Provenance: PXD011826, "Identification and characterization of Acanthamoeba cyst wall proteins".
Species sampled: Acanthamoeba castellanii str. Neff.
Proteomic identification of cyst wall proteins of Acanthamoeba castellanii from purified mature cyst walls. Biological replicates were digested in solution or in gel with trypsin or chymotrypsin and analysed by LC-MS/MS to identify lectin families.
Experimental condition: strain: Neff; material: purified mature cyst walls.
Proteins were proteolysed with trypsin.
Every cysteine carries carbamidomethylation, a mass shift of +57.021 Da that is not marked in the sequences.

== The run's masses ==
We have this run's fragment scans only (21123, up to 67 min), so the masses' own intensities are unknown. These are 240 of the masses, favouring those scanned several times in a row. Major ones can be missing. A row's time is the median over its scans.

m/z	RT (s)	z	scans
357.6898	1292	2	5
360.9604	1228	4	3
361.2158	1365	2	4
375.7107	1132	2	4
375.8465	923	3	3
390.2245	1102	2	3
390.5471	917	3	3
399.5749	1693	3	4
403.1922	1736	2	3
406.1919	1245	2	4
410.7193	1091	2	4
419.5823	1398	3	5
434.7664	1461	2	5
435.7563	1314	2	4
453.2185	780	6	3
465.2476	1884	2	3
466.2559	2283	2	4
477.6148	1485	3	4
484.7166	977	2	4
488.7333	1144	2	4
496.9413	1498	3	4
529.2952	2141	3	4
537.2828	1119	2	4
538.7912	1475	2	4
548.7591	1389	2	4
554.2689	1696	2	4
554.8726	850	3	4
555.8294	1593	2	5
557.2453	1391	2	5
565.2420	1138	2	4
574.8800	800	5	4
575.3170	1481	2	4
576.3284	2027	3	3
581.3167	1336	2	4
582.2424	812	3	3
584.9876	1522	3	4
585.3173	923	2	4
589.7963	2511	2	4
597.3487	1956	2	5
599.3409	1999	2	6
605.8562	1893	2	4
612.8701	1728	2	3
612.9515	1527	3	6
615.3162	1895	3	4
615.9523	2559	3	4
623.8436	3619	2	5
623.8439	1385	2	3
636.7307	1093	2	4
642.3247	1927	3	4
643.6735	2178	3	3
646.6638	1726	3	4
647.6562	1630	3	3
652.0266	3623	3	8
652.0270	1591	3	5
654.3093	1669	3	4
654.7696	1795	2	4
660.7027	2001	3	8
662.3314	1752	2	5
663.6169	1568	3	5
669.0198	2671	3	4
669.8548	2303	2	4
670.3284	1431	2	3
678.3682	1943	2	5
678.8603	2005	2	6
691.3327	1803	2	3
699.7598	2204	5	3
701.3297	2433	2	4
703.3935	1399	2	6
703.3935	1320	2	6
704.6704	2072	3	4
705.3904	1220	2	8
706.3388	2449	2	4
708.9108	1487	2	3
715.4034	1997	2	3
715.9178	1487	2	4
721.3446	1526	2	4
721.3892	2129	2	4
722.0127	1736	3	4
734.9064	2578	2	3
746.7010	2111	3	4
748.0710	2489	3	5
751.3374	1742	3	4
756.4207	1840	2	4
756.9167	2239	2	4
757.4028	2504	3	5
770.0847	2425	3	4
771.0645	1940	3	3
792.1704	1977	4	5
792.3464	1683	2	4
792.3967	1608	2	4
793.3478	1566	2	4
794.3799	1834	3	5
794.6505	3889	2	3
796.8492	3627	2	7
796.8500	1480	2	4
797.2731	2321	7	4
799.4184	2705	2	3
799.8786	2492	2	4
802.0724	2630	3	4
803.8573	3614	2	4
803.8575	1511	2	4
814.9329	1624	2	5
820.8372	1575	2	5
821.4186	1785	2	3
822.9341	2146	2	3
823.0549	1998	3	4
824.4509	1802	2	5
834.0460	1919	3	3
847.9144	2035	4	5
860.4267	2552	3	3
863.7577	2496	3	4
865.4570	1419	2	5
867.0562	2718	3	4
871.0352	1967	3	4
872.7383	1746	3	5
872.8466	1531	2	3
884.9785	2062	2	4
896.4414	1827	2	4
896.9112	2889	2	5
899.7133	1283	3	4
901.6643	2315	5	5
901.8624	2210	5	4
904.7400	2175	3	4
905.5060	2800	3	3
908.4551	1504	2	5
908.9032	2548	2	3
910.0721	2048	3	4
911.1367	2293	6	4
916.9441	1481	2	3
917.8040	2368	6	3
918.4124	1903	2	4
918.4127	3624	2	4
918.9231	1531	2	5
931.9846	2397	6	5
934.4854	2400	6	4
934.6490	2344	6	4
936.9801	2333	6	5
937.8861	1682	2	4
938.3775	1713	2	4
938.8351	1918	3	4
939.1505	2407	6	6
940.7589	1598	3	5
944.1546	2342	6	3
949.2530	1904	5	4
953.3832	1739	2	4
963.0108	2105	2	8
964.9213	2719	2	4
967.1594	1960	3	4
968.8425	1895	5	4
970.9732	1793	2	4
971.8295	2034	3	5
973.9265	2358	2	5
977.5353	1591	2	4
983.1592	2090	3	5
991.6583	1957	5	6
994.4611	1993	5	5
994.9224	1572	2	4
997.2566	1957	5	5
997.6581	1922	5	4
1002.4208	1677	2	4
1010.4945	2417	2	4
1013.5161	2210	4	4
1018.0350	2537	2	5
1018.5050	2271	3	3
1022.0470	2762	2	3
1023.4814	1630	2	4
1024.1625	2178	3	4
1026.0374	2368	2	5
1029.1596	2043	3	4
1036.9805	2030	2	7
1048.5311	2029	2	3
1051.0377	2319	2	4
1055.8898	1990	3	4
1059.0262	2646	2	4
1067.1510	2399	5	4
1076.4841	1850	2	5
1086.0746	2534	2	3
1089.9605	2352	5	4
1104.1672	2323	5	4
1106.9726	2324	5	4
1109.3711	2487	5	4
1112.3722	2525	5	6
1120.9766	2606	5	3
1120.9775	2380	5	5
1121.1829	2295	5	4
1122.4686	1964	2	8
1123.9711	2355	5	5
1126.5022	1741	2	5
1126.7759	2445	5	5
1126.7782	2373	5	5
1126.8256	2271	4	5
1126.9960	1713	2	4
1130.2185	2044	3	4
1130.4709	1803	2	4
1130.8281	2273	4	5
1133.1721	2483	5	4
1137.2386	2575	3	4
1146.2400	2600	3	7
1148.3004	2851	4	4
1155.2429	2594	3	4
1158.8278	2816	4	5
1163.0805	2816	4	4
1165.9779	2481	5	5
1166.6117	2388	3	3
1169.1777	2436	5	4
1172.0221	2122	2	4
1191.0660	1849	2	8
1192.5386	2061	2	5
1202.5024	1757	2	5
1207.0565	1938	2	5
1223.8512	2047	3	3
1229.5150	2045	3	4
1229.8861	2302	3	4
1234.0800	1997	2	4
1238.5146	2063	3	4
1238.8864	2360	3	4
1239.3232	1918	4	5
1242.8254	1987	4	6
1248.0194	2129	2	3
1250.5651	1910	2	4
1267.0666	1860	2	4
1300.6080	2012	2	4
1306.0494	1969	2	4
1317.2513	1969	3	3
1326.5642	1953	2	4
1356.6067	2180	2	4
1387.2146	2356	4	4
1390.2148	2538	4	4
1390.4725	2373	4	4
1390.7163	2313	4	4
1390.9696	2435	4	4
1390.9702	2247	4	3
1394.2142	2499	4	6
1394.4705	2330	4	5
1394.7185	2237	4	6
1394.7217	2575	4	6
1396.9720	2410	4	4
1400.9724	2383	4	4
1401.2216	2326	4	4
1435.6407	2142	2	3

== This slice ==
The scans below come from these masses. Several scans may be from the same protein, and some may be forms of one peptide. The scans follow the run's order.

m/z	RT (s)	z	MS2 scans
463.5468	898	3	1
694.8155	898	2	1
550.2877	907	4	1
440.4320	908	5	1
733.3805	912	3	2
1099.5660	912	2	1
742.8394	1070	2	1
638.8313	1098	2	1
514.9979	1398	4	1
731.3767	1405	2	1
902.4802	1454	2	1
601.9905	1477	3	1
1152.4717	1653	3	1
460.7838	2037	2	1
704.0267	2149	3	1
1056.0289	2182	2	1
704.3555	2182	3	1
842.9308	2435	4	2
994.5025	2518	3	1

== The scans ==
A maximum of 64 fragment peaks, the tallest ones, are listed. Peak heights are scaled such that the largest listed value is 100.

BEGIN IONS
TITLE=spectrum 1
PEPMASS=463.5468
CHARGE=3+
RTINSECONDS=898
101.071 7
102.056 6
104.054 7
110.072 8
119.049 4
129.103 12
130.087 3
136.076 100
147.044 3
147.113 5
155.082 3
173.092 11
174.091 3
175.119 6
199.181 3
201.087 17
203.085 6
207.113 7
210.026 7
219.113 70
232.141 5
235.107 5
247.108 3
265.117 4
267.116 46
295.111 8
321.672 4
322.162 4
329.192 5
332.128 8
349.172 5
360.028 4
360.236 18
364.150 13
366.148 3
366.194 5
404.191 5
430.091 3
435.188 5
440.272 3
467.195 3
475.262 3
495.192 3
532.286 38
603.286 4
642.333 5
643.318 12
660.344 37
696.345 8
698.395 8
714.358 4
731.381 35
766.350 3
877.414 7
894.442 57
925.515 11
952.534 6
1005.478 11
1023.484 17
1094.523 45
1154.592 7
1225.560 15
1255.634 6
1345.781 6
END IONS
Sequences that fit:
1) YMAEYAQGDGRK (99%)
Protein: 14-3-3 domain-containing protein (ACA1_198710, L8H373)
Labelled peaks:
136.076	imm. Y
894.442	y8
267.116	a2
1094.523	y10
532.286	y5
660.344	y6
731.381	y7
360.236	y3
1023.484	y9
201.087	internal AE
1225.560	y11
364.150	internal AEY
643.318	y6-17
129.103	y1-18
1005.478	y9-18
173.092	internal AE-28
332.128	internal MAE
295.111	b2
877.414	y8-17
104.054	imm. M
101.071	imm. Q
207.113	internal YA-28
203.085	internal MA
102.056	imm. E
147.113	y1
366.194	y7^2
435.188	internal AEYA
642.333	y6-18
235.107	internal YA
322.162	y6-17^2
714.358	y7-17
321.672	y6-18^2
130.087	y1-17
495.192	b4
475.262	y4
366.148	b3
467.195	a4

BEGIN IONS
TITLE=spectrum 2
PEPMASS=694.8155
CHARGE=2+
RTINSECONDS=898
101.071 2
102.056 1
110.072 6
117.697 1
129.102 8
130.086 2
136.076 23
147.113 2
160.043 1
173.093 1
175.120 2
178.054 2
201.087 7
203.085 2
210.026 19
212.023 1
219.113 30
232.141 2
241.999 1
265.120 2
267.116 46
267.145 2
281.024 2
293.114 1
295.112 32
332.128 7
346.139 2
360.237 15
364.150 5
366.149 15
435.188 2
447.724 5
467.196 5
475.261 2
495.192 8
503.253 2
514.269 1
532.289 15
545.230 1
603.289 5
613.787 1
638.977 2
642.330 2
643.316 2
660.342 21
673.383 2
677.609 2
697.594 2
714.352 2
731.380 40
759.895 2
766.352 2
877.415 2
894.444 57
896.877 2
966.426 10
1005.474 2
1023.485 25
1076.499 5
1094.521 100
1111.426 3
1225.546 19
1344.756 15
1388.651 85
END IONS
The same neutral mass as scan 1, in a different charge state and at about the same time. The peaks in common include scan 1's y3, y4, y5, y6, y7, y8, y9 and y10.
Sequences that fit:
1) YMAEYAQGDGRK (99%)
Protein: 14-3-3 domain-containing protein (ACA1_198710, L8H373)
Labelled peaks:
1094.521	y10
894.444	y8
267.116	a2
731.380	y7
295.112	b2
1023.485	y9
136.076	imm. Y
660.342	y6
360.237	y3
532.289	y5
366.149	b3
129.102	y1-18
495.192	b4
332.128	internal MAE
201.087	internal AE
447.724	y8^2
364.150	internal AEY
467.196	a4
643.316	y6-17
1005.474	y9-18
877.415	y8-17
642.330	y6-18
714.352	y7-17
147.113	y1
265.120	internal EY-28
203.085	internal MA
346.139	internal AEY-18
475.261	y4
130.086	y1-17
435.188	internal AEYA
101.071	imm. Q
102.056	imm. E
514.269	y5-18
293.114	internal EY
173.093	internal AE-28

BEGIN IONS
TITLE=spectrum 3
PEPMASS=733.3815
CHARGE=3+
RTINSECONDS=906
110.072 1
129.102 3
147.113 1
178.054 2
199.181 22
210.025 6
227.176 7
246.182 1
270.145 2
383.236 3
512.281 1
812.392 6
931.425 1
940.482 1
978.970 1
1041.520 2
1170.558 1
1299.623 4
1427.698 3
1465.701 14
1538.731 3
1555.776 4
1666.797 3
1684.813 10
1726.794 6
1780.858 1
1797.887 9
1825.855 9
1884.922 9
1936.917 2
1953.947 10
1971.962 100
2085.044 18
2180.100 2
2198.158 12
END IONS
Sequences that fit:
1) IISSIEQKEETKGNEEHVK (99%)
Protein: 14-3-3 domain-containing protein (ACA1_198710, L8H373)
Labelled peaks:
1971.962	y17
199.181	a2
2085.044	y18
1684.813	y14
1953.947	y17-18
1884.922	y16
1797.887	y15
227.176	b2
812.392	y7
1555.776	y13
1299.623	y11
1427.698	y12
129.102	y1-18
1666.797	y14-18
1538.731	y13-17
383.236	y3
1041.520	y9
1170.558	y10
110.072	imm. H
246.182	y2
147.113	y1
1780.858	y15-17
940.482	y8
512.281	y4

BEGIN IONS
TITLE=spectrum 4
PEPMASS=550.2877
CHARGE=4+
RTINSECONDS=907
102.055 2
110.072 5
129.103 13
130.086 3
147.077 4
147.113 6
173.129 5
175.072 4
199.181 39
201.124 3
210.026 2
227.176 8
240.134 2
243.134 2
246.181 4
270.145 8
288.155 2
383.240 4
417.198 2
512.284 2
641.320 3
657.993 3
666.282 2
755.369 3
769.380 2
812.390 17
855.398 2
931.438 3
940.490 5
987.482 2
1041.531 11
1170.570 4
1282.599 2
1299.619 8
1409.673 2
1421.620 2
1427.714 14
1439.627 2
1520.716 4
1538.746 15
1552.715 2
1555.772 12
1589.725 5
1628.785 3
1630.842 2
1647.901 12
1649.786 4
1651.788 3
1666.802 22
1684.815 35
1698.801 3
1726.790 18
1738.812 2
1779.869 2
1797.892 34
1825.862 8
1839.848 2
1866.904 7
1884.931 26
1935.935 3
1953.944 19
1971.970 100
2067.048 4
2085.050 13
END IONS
Same neutral mass as scan 3, in a different charge state and at about the same time. Recurring here: that scan's y11, y12, y13, y14, y15, y16, y17 and y18.
Sequences that fit:
1) IISSIEQKEETKGNEEHVK (99%)
Protein: 14-3-3 domain-containing protein (ACA1_198710, L8H373)
Labelled peaks:
1971.970	y17
199.181	a2
1684.815	y14
1797.892	y15
1884.931	y16
1666.802	y14-18
1953.944	y17-18
812.390	y7
1538.746	y13-17
1427.714	y12
2085.050	y18
129.103	y1-18
1555.772	y13
1041.531	y9
227.176	b2
270.145	internal ISS-18
1299.619	y11
1866.904	y16-18
147.113	y1
940.490	y8
110.072	imm. H
173.129	internal IS-28
1170.570	y10
175.072	internal SS
147.077	internal SS-28
246.181	y2
383.240	y3
2067.048	y18-18
201.124	internal IS
130.086	y1-17
755.369	y6
657.993	y17^3
1935.935	b17-17
641.320	y5
769.380	y13-18^2
1282.599	y11-17
417.198	internal SSIE
288.155	internal ISS
512.284	y4
243.134	internal IE
102.055	imm. E

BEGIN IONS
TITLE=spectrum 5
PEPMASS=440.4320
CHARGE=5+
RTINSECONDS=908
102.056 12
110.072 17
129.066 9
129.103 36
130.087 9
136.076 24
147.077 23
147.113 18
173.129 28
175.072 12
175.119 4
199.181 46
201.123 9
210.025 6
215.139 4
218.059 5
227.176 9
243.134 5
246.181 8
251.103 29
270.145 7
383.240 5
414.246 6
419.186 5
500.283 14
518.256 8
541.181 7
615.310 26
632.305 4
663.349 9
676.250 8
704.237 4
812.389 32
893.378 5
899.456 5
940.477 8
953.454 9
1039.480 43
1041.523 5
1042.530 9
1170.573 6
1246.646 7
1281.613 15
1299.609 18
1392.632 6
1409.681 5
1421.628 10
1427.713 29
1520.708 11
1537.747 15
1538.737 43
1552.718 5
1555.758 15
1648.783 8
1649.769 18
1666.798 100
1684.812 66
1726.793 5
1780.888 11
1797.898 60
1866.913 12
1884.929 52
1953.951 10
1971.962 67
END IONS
The same neutral mass as scan 3, in a different charge state and at about the same time. The peaks in common include scan 3's y10, y11, y12, y13, y14, y15, y16 and y17.
Sequences that fit:
1) IISSIEQKEETKGNEEHVK (99%)
Protein: 14-3-3 domain-containing protein (ACA1_198710, L8H373)
Labelled peaks:
1666.798	y14-18
1971.962	y17
1684.812	y14
1797.898	y15
1884.929	y16
199.181	a2
1538.737	y13-17
129.103	y1-18
812.389	y7
1427.713	y12
173.129	internal IS-28
147.077	internal SS-28
147.113	y1
1299.609	y11
110.072	imm. H
1281.613	y11-18
1555.758	y13
1537.747	y13-18
175.072	internal SS
1866.913	y16-18
102.056	imm. E
1953.951	y17-18
227.176	b2
130.087	y1-17
201.123	internal IS
940.477	y8
246.181	y2
1170.573	y10
1041.523	y9
383.240	y3
243.134	internal IE
899.456	y15^2
215.139	internal IE-28

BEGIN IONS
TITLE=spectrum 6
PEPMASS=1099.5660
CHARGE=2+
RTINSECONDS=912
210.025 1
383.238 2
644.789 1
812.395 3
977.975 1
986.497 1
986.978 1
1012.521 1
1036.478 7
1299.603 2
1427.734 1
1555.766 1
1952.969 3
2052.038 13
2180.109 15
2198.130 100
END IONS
Same neutral mass as scan 4, at another charge and at about the same time. Recurring here: that scan's y3, y7, y11, y12 and y13.
Sequences that fit:
1) IISSIEQKEETKGNEEHVK (90%)
Protein: 14-3-3 domain-containing protein (ACA1_198710, L8H373)
Labelled peaks:
2198.130	p
2052.038	b18
1952.969	b17
812.395	y7
383.238	y3
1299.603	y11
1427.734	y12
1555.766	y13
977.975	y17-17^2
986.497	y17^2

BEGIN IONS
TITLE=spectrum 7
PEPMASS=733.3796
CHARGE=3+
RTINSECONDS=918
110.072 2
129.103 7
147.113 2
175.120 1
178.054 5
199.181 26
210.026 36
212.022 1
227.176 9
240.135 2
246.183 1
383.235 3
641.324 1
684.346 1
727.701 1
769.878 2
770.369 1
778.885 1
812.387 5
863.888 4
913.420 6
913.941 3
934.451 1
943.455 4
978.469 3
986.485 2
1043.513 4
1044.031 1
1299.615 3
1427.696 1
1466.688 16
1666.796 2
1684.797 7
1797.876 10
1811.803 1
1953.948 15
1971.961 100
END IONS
The same neutral mass as scan 6, in a different charge state and at about the same time. Shared peaks include scan 6's y3, y7, y11 and y17^2.
Sequences that fit:
1) IISSIEQKEETKGNEEHVK (99%)
Protein: 14-3-3 domain-containing protein (ACA1_198710, L8H373)
Labelled peaks:
1971.961	y17
199.181	a2
1953.948	y17-18
1797.876	y15
227.176	b2
129.103	y1-18
1684.797	y14
812.387	y7
1299.615	y11
383.235	y3
1666.796	y14-18
147.113	y1
110.072	imm. H
986.485	y17^2
769.878	y13-17^2
934.451	y16-17^2
641.324	y5
246.183	y2
1427.696	y12
727.701	p-17^3

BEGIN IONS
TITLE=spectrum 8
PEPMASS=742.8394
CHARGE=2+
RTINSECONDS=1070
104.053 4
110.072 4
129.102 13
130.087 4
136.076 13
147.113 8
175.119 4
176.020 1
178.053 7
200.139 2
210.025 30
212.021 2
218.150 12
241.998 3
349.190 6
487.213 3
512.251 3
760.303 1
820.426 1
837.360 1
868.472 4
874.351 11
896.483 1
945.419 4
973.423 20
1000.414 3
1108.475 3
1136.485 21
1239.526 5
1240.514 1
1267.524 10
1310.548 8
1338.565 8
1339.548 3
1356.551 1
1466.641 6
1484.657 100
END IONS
Sequences that fit:
1) [+42.0106]-SSEREENVYMAK (99%)
Protein: 14-3-3 domain-containing protein (ACA1_198710, L8H373)
Labelled peaks:
1484.657	p
1136.485	b9
973.423	b8
136.076	imm. Y
129.102	y1-18
218.150	y2
874.351	b7
1267.524	b10
147.113	y1
1338.565	b11
349.190	y3
1239.526	a10
104.053	imm. M
130.087	y1-17
487.213	b8^2
512.251	y4
200.139	y2-18
760.303	b6

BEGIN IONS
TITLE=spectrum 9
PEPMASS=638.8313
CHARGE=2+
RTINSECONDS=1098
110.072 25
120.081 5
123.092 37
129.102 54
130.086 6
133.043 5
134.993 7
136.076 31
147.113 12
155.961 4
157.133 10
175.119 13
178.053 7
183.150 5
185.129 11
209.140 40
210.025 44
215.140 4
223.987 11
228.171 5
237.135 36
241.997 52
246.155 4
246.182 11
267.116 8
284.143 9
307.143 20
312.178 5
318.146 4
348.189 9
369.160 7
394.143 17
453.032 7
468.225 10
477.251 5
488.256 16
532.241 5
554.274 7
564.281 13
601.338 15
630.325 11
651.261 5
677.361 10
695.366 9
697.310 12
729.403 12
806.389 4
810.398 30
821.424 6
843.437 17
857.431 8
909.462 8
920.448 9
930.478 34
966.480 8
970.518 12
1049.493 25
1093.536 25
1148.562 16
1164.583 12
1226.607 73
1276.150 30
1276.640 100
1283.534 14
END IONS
Sequences that fit:
1) KVENELSGICK (99%)
Protein: 14-3-3 domain-containing protein (ACA1_198710, L8H373)
Labelled peaks:
129.102	y1-18
1049.493	y9
307.143	y2
1148.562	y10
564.281	y5
147.113	y1
970.518	b9
630.325	p-17^2
677.361	y6
695.366	b6-18
348.189	b6-18^2
920.448	y8
857.431	b8
130.086	y1-17
477.251	y4
133.043	imm. C(cam)
228.171	b2

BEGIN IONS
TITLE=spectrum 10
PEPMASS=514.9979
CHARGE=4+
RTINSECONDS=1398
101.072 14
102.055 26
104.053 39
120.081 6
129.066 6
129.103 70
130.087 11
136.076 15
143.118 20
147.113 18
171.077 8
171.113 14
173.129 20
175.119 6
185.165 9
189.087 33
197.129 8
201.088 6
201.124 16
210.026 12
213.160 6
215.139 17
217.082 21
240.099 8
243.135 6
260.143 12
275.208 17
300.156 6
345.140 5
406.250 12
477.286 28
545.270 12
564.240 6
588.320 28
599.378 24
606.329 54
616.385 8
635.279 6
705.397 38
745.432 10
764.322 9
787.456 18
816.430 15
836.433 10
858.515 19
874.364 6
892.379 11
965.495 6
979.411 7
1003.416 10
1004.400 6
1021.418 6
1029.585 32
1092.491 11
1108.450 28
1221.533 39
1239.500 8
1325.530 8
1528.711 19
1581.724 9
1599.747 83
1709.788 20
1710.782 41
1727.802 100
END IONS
Sequences that fit:
1) LSEQAERYDEMVEAMKK (99%)
Protein: 14-3-3 domain-containing protein (ACA1_198710, L8H373)
Labelled peaks:
1727.802	y14
1599.747	y13
129.103	y1-18
606.329	y5
1710.782	y14-17
1221.533	b10
104.053	imm. M
705.397	y6
189.087	internal SE-28
588.320	y5-18
477.286	y4
102.055	imm. E
217.082	internal SE
1709.788	y14-18
173.129	a2
1528.711	y12
147.113	y1
275.208	y2
201.124	b2
136.076	imm. Y
101.072	imm. Q
260.143	internal MK
406.250	y3
1092.491	b9
130.087	y1-17
836.433	y7
1581.724	y13-18
201.088	internal AE
564.240	internal ERYD
300.156	internal VEA
345.140	internal SEQ

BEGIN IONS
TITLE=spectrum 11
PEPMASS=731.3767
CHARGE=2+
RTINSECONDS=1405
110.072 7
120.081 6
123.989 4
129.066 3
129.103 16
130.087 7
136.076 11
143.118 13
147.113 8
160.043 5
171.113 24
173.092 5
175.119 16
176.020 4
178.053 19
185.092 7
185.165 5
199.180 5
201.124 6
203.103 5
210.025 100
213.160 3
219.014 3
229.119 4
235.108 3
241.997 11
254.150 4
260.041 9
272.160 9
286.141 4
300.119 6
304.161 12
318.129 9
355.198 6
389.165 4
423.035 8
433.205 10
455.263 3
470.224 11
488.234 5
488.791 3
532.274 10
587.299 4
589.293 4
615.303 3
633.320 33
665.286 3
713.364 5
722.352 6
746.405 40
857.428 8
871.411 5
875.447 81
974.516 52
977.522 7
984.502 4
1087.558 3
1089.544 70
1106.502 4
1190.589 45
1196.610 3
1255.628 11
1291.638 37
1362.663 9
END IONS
Sequences that fit:
1) VATTDVELTVEER (99%)
Protein: 14-3-3 domain-containing protein (ACA1_198710, L8H373)
Labelled peaks:
875.447	y7
1089.544	y9
974.516	y8
1190.589	y10
746.405	y6
1291.638	y11
633.320	y5
171.113	b2
175.119	y1
143.118	a2
304.161	y2
470.224	b5-18
532.274	y4
433.205	y3
272.160	b3
318.129	internal TTD
1362.663	y12
185.092	internal TT-18
201.124	internal TV
300.119	internal TTD-18
355.198	b4-18
203.103	internal TT
488.234	b5
173.092	internal AT
389.165	internal ATTD
587.299	b6
254.150	b3-18
229.119	internal VE

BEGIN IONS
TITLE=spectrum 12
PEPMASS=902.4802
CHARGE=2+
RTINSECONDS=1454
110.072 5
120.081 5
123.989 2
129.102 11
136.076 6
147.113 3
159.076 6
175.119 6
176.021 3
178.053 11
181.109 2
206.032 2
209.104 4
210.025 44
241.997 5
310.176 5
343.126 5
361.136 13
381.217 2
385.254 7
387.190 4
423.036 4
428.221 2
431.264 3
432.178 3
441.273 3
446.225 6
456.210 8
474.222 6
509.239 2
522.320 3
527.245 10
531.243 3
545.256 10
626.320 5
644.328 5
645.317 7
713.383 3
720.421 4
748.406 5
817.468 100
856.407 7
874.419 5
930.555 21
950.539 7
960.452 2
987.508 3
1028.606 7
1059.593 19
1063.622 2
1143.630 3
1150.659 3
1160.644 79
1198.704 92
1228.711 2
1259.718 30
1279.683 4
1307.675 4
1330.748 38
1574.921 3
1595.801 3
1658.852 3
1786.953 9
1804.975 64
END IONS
Sequences that fit:
1) SASDIAVTELPPTHPIR (99%)
Protein: 14-3-3 domain-containing protein (ACA1_198710, L8H373)
Labelled peaks:
817.468	y7
1160.644	y10
1330.748	y12
1259.718	y11
930.555	y8
1059.593	y9
361.136	b4
527.245	b6-18
545.256	b6
456.210	b5-18
385.254	y3
856.407	b9-18
175.119	y1
159.076	b2
474.222	b5
446.225	a5
644.328	b7
874.419	b9
343.126	b4-18
626.320	b7-18
110.072	imm. H
720.421	y6
387.190	internal ASDI
1143.630	y10-17
987.508	b10
522.320	y4

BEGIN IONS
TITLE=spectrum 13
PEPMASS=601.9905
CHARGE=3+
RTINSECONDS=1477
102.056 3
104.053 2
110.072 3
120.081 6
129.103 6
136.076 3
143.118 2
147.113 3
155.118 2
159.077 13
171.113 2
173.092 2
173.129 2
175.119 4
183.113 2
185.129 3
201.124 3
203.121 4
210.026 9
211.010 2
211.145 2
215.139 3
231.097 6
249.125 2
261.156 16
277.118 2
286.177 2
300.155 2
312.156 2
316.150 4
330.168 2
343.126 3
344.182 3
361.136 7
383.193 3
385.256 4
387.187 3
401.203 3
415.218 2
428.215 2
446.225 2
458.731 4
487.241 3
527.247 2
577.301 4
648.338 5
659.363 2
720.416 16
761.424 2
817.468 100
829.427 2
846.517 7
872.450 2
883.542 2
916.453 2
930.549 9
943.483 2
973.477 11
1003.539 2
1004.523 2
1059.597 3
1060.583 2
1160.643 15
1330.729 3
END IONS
Same neutral mass as scan 12, in a different charge state and at about the same time. The peaks in common include scan 12's b4, y1, y3, y6, y7, y8, y9 and y10.
Sequences that fit:
1) SASDIAVTELPPTHPIR (99%)
Protein: 14-3-3 domain-containing protein (ACA1_198710, L8H373)
Labelled peaks:
817.468	y7
720.416	y6
1160.643	y10
159.077	b2
930.549	y8
361.136	b4
231.097	internal TE
175.119	y1
316.150	internal SDI
385.256	y3
110.072	imm. H
387.187	internal ASDI
401.203	internal AVTE
201.124	internal VT
343.126	b4-18
1059.597	y9
185.129	internal IA
102.056	imm. E
344.182	internal TEL
143.118	internal AV-28
171.113	internal AV
312.156	internal VTE-18
183.113	internal VT-18
173.129	internal VT-28
300.155	internal DIA
211.145	internal LP
527.247	b6-18
330.168	internal VTE

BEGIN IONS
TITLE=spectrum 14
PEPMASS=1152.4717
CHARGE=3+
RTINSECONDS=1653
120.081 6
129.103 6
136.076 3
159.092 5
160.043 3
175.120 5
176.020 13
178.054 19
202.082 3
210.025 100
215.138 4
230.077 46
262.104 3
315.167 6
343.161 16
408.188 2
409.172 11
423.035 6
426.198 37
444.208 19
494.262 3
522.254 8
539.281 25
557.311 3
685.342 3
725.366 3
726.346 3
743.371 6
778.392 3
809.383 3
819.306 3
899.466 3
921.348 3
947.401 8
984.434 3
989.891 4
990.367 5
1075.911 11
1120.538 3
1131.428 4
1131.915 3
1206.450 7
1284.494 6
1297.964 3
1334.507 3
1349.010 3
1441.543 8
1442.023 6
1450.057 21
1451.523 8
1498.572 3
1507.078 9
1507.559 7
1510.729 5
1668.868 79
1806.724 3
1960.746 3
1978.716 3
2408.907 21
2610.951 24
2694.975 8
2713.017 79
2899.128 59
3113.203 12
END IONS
Sequences that fit:
1) DNLTLWTSDMQGDGDNDDKEEEKAGDNEANE (90%)
Protein: 14-3-3 domain-containing protein (ACA1_198710, L8H373)
Labelled peaks:
2713.017	y25
2899.128	y26
230.077	b2
426.198	b4-18
539.281	b5-18
1450.057	y26^2
444.208	b4
343.161	b3
3113.203	y28
1075.911	y20^2
2694.975	y25-18
947.401	y9
1441.543	y26-17^2
743.371	b6
315.167	a3
159.092	imm. W
215.138	internal LT
989.891	y18^2
1131.428	y21-17^2
1960.746	y18-18
1297.964	y24-17^2
1806.724	y16
726.346	b6-17
202.082	a2
819.306	y8
262.104	y2
725.366	b6-18

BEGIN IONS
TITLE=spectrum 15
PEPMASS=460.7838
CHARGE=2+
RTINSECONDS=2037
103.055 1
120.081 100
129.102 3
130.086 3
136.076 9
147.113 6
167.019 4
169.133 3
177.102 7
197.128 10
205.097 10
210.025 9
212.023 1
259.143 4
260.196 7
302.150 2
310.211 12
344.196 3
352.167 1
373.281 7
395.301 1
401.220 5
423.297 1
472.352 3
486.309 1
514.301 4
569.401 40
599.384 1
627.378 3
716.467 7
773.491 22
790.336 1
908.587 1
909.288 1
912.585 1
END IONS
Sequences that fit:
1) FGFPVILK (99%)
Protein: Pyruvate carboxylase (ACA1_002300, L8GTX8)
Labelled peaks:
120.081	imm. F
569.401	y5
773.491	y7
310.211	internal PVI
205.097	b2
197.128	internal PV
177.102	a2
373.281	y3
716.467	y6
260.196	y2
147.113	y1
401.220	internal GFPV
129.102	y1-18
472.352	y4
169.133	internal PV-28
130.086	y1-17
344.196	internal FPV
302.150	internal GFP
423.297	internal PVIL
352.167	b3

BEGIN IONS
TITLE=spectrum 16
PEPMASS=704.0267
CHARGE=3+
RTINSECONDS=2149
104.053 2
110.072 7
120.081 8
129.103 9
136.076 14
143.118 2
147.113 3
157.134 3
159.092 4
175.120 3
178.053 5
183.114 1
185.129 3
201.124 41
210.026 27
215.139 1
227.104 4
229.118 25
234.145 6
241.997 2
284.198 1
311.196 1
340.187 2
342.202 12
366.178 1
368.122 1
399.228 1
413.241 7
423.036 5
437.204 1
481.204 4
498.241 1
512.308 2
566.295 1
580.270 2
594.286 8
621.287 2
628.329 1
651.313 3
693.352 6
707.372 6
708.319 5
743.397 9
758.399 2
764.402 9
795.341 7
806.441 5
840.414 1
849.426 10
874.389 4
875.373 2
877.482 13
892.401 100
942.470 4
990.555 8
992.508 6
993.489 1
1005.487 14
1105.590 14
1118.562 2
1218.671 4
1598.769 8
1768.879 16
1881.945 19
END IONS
Sequences that fit:
1) DILAVLDDHLIPSSSNGESK (99%)
Protein: 14-3-3 domain-containing protein (ACA1_198710, L8H373)
Labelled peaks:
892.401	y9
201.124	a2
229.118	b2
1881.945	y18
1768.879	y17
1005.487	y10
1105.590	b10
342.202	b3
849.426	y16^2
129.103	y1-18
1598.769	y15
110.072	imm. H
795.341	y8
413.241	b4
992.508	b9
234.145	y2
708.319	y7
481.204	internal LDDH
1218.671	b11
874.389	y9-18
157.134	internal LA-28
185.129	internal LA
147.113	y1
1118.562	y11
875.373	y9-17
621.287	y6
512.308	b5
628.329	y12^2
366.178	internal DHL
399.228	internal AVLD
284.198	internal LAV
840.414	y16-18^2
368.122	internal DDH

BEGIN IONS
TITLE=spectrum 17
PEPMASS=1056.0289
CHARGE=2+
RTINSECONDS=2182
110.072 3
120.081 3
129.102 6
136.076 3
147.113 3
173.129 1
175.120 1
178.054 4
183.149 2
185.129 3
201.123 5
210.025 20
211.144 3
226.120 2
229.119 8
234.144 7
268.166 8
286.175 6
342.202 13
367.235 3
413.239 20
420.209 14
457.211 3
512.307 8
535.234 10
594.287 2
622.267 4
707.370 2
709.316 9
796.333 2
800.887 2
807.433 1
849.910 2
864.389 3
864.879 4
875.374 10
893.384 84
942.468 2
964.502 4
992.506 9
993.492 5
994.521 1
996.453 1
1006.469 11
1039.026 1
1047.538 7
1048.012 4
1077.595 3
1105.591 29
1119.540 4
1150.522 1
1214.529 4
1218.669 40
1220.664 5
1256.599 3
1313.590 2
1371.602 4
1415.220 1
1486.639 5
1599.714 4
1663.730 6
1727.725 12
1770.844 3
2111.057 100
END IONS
Against scan 16, this peptide measures about 0.98 Da heavier. Shared peaks include scan 16's b3, b4, b5, b9, b10, b11, y1 and y2. Shifted by that mass: that scan's y6 to 622.267, y8 to 796.333, y9 to 893.384, y10 to 1006.469, y11 to 1119.540.
Sequences that fit:
1) DILAVLDDHLIPSSSN[+0.9840]GESK (99%)
Protein: 14-3-3 domain-containing protein (ACA1_198710, L8H373)
Labelled peaks:
2111.057	p
893.384	y9
1218.669	b11
1105.591	b10
413.239	b4
420.209	y4
342.202	b3
1006.469	y10
875.374	y9-18
535.234	y5
992.506	b9
512.307	b5
229.119	b2
234.144	y2
129.102	y1-18
201.123	a2
1119.540	y11
622.267	y6
1077.595	a10
185.129	internal LA
211.144	internal IP
110.072	imm. H
147.113	y1
1256.599	y12
849.910	y16^2
796.333	y8
183.149	internal IP-28

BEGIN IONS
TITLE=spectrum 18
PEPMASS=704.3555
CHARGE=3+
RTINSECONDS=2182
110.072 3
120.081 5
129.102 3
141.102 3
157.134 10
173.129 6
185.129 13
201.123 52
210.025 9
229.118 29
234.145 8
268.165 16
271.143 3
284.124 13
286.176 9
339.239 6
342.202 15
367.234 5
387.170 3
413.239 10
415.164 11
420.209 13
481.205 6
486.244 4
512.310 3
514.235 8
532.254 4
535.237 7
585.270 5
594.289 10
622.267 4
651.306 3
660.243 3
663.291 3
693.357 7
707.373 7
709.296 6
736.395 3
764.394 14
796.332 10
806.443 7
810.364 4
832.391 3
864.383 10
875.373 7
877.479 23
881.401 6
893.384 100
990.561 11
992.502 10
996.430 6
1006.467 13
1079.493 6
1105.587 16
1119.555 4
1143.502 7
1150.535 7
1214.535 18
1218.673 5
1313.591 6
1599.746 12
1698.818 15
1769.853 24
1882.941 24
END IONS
Same neutral mass as scan 17, in a different charge state and at about the same time. The peaks in common include scan 17's y2, y4, y5, y6, y8, y9, y10 and y11.
Sequences that fit:
1) DILAVLDDHLIPSSSN[+0.9840]GESK (99%)
Protein: 14-3-3 domain-containing protein (ACA1_198710, L8H373)
Labelled peaks:
893.384	y9
201.123	a2
229.118	b2
1882.941	y18
1769.853	y17
1105.587	b10
1698.818	y16
342.202	b3
185.129	internal LA
1006.467	y10
420.209	y4
1599.746	y15
796.332	y8
157.134	internal LA-28
413.239	b4
992.502	b9
234.145	y2
535.237	y5
875.373	y9-18
709.296	y7
481.205	internal LDDH
1218.673	b11
1119.555	y11
622.267	y6
512.310	b5
736.395	b14-18^2
129.102	y1-18
110.072	imm. H

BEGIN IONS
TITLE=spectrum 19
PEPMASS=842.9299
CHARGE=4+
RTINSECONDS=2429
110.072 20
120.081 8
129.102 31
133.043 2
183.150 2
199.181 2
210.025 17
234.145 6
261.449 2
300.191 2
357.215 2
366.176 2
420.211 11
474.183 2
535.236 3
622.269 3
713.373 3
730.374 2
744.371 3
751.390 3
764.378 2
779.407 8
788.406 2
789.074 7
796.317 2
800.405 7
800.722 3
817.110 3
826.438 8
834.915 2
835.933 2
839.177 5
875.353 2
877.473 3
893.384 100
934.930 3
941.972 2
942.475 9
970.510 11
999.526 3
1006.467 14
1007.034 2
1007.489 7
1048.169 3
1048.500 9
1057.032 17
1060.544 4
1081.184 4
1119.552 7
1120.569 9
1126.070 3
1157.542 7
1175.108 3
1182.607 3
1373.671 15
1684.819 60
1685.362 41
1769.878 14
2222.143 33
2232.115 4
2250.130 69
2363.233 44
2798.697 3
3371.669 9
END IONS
Relative to scan 18, this peptide measures about 1257.65 Da heavier. Recurring here: scan 18's y4, y5, y6, y8, y9, y10, y11 and y17. Shifted by that mass: scan 18's b9 to 2250.130 (b20 here), b10 to 2363.233 (b21 here).
Sequences that fit:
1) KVENELSGICKDILAVLDDHLIPSSSN[+0.9840]GESK (98%)
Protein: 14-3-3 domain-containing protein (ACA1_198710, L8H373)
Labelled peaks:
893.384	y9
2250.130	b20
2363.233	b21
2222.143	y21-17
129.102	y1-18
110.072	imm. H
1057.032	b19^2
1373.671	b12
1006.467	y10
1769.878	y17
970.510	b9
420.211	y4
800.405	b7
1119.552	y11
234.145	y2
2232.115	b20-18
999.526	b18^2
622.269	y6
713.373	b6
535.236	y5
941.972	y18^2
835.933	b15^2
788.406	b21^3
133.043	imm. C(cam)
796.317	y8
366.176	internal DHL
474.183	internal PSSSN[+0.9840]
357.215	b3

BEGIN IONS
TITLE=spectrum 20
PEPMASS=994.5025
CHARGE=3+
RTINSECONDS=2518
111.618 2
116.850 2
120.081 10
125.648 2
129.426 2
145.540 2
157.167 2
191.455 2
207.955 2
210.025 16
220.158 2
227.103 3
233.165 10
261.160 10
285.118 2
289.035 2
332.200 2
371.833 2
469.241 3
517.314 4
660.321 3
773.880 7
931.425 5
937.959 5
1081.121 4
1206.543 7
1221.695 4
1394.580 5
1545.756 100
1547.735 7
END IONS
Sequences that fit:
1) FLAGGVNTSFIDTIPELFQFHETQNR (90%)
Protein: Pyruvate carboxylase (ACA1_002300, L8GTX8)
Labelled peaks:
1545.756	y12
120.081	imm. F
261.160	b2
233.165	a2
1206.543	y9
937.959	y15^2
931.425	y7
660.321	y10^2
227.103	internal PE
332.200	b3

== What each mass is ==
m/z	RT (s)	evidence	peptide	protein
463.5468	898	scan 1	YMAEYAQGDGRK	14-3-3 domain-containing protein (L8H373)
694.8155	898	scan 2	YMAEYAQGDGRK	14-3-3 domain-containing protein (L8H373)
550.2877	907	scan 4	IISSIEQKEETKGNEEHVK	14-3-3 domain-containing protein (L8H373)
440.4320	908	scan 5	IISSIEQKEETKGNEEHVK	14-3-3 domain-containing protein (L8H373)
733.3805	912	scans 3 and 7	IISSIEQKEETKGNEEHVK	14-3-3 domain-containing protein (L8H373)
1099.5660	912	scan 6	IISSIEQKEETKGNEEHVK	14-3-3 domain-containing protein (L8H373)
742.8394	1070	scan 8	[+42.0106]-SSEREENVYMAK	14-3-3 domain-containing protein (L8H373)
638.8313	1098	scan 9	KVENELSGICK	14-3-3 domain-containing protein (L8H373)
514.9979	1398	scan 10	LSEQAERYDEMVEAMKK	14-3-3 domain-containing protein (L8H373)
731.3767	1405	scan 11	VATTDVELTVEER	14-3-3 domain-containing protein (L8H373)
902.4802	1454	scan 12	SASDIAVTELPPTHPIR	14-3-3 domain-containing protein (L8H373)
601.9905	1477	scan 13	SASDIAVTELPPTHPIR	14-3-3 domain-containing protein (L8H373)
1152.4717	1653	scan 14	DNLTLWTSDMQGDGDNDDKEEEKAGDNEANE	14-3-3 domain-containing protein (L8H373)
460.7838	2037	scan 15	FGFPVILK	Pyruvate carboxylase (L8GTX8)
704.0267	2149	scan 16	DILAVLDDHLIPSSSNGESK	14-3-3 domain-containing protein (L8H373)
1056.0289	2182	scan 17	DILAVLDDHLIPSSSN[+0.9840]GESK	14-3-3 domain-containing protein (L8H373)
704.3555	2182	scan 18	DILAVLDDHLIPSSSN[+0.9840]GESK	14-3-3 domain-containing protein (L8H373)
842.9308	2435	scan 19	KVENELSGICKDILAVLDDHLIPSSSN[+0.9840]GESK	14-3-3 domain-containing protein (L8H373)
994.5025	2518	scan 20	FLAGGVNTSFIDTIPELFQFHETQNR	Pyruvate carboxylase (L8GTX8)

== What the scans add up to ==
- Scans 1, 2, 3, 4, 5, 6, 7, 8, 9, 10, 11, 12, 13, 14, 16, 17, 18 and 19: 10 peptides of 14-3-3 domain-containing protein (ACA1_198710, L8H373). These scans cover residues 2-43, 125-143, 151-181, 194-205, 217-233 and 289-319 of its 319 residues.
- Scans 15 and 20: 2 peptides of Pyruvate carboxylase (ACA1_002300, L8GTX8). These scans cover residues 215-222 and 499-524 of its 1209 residues.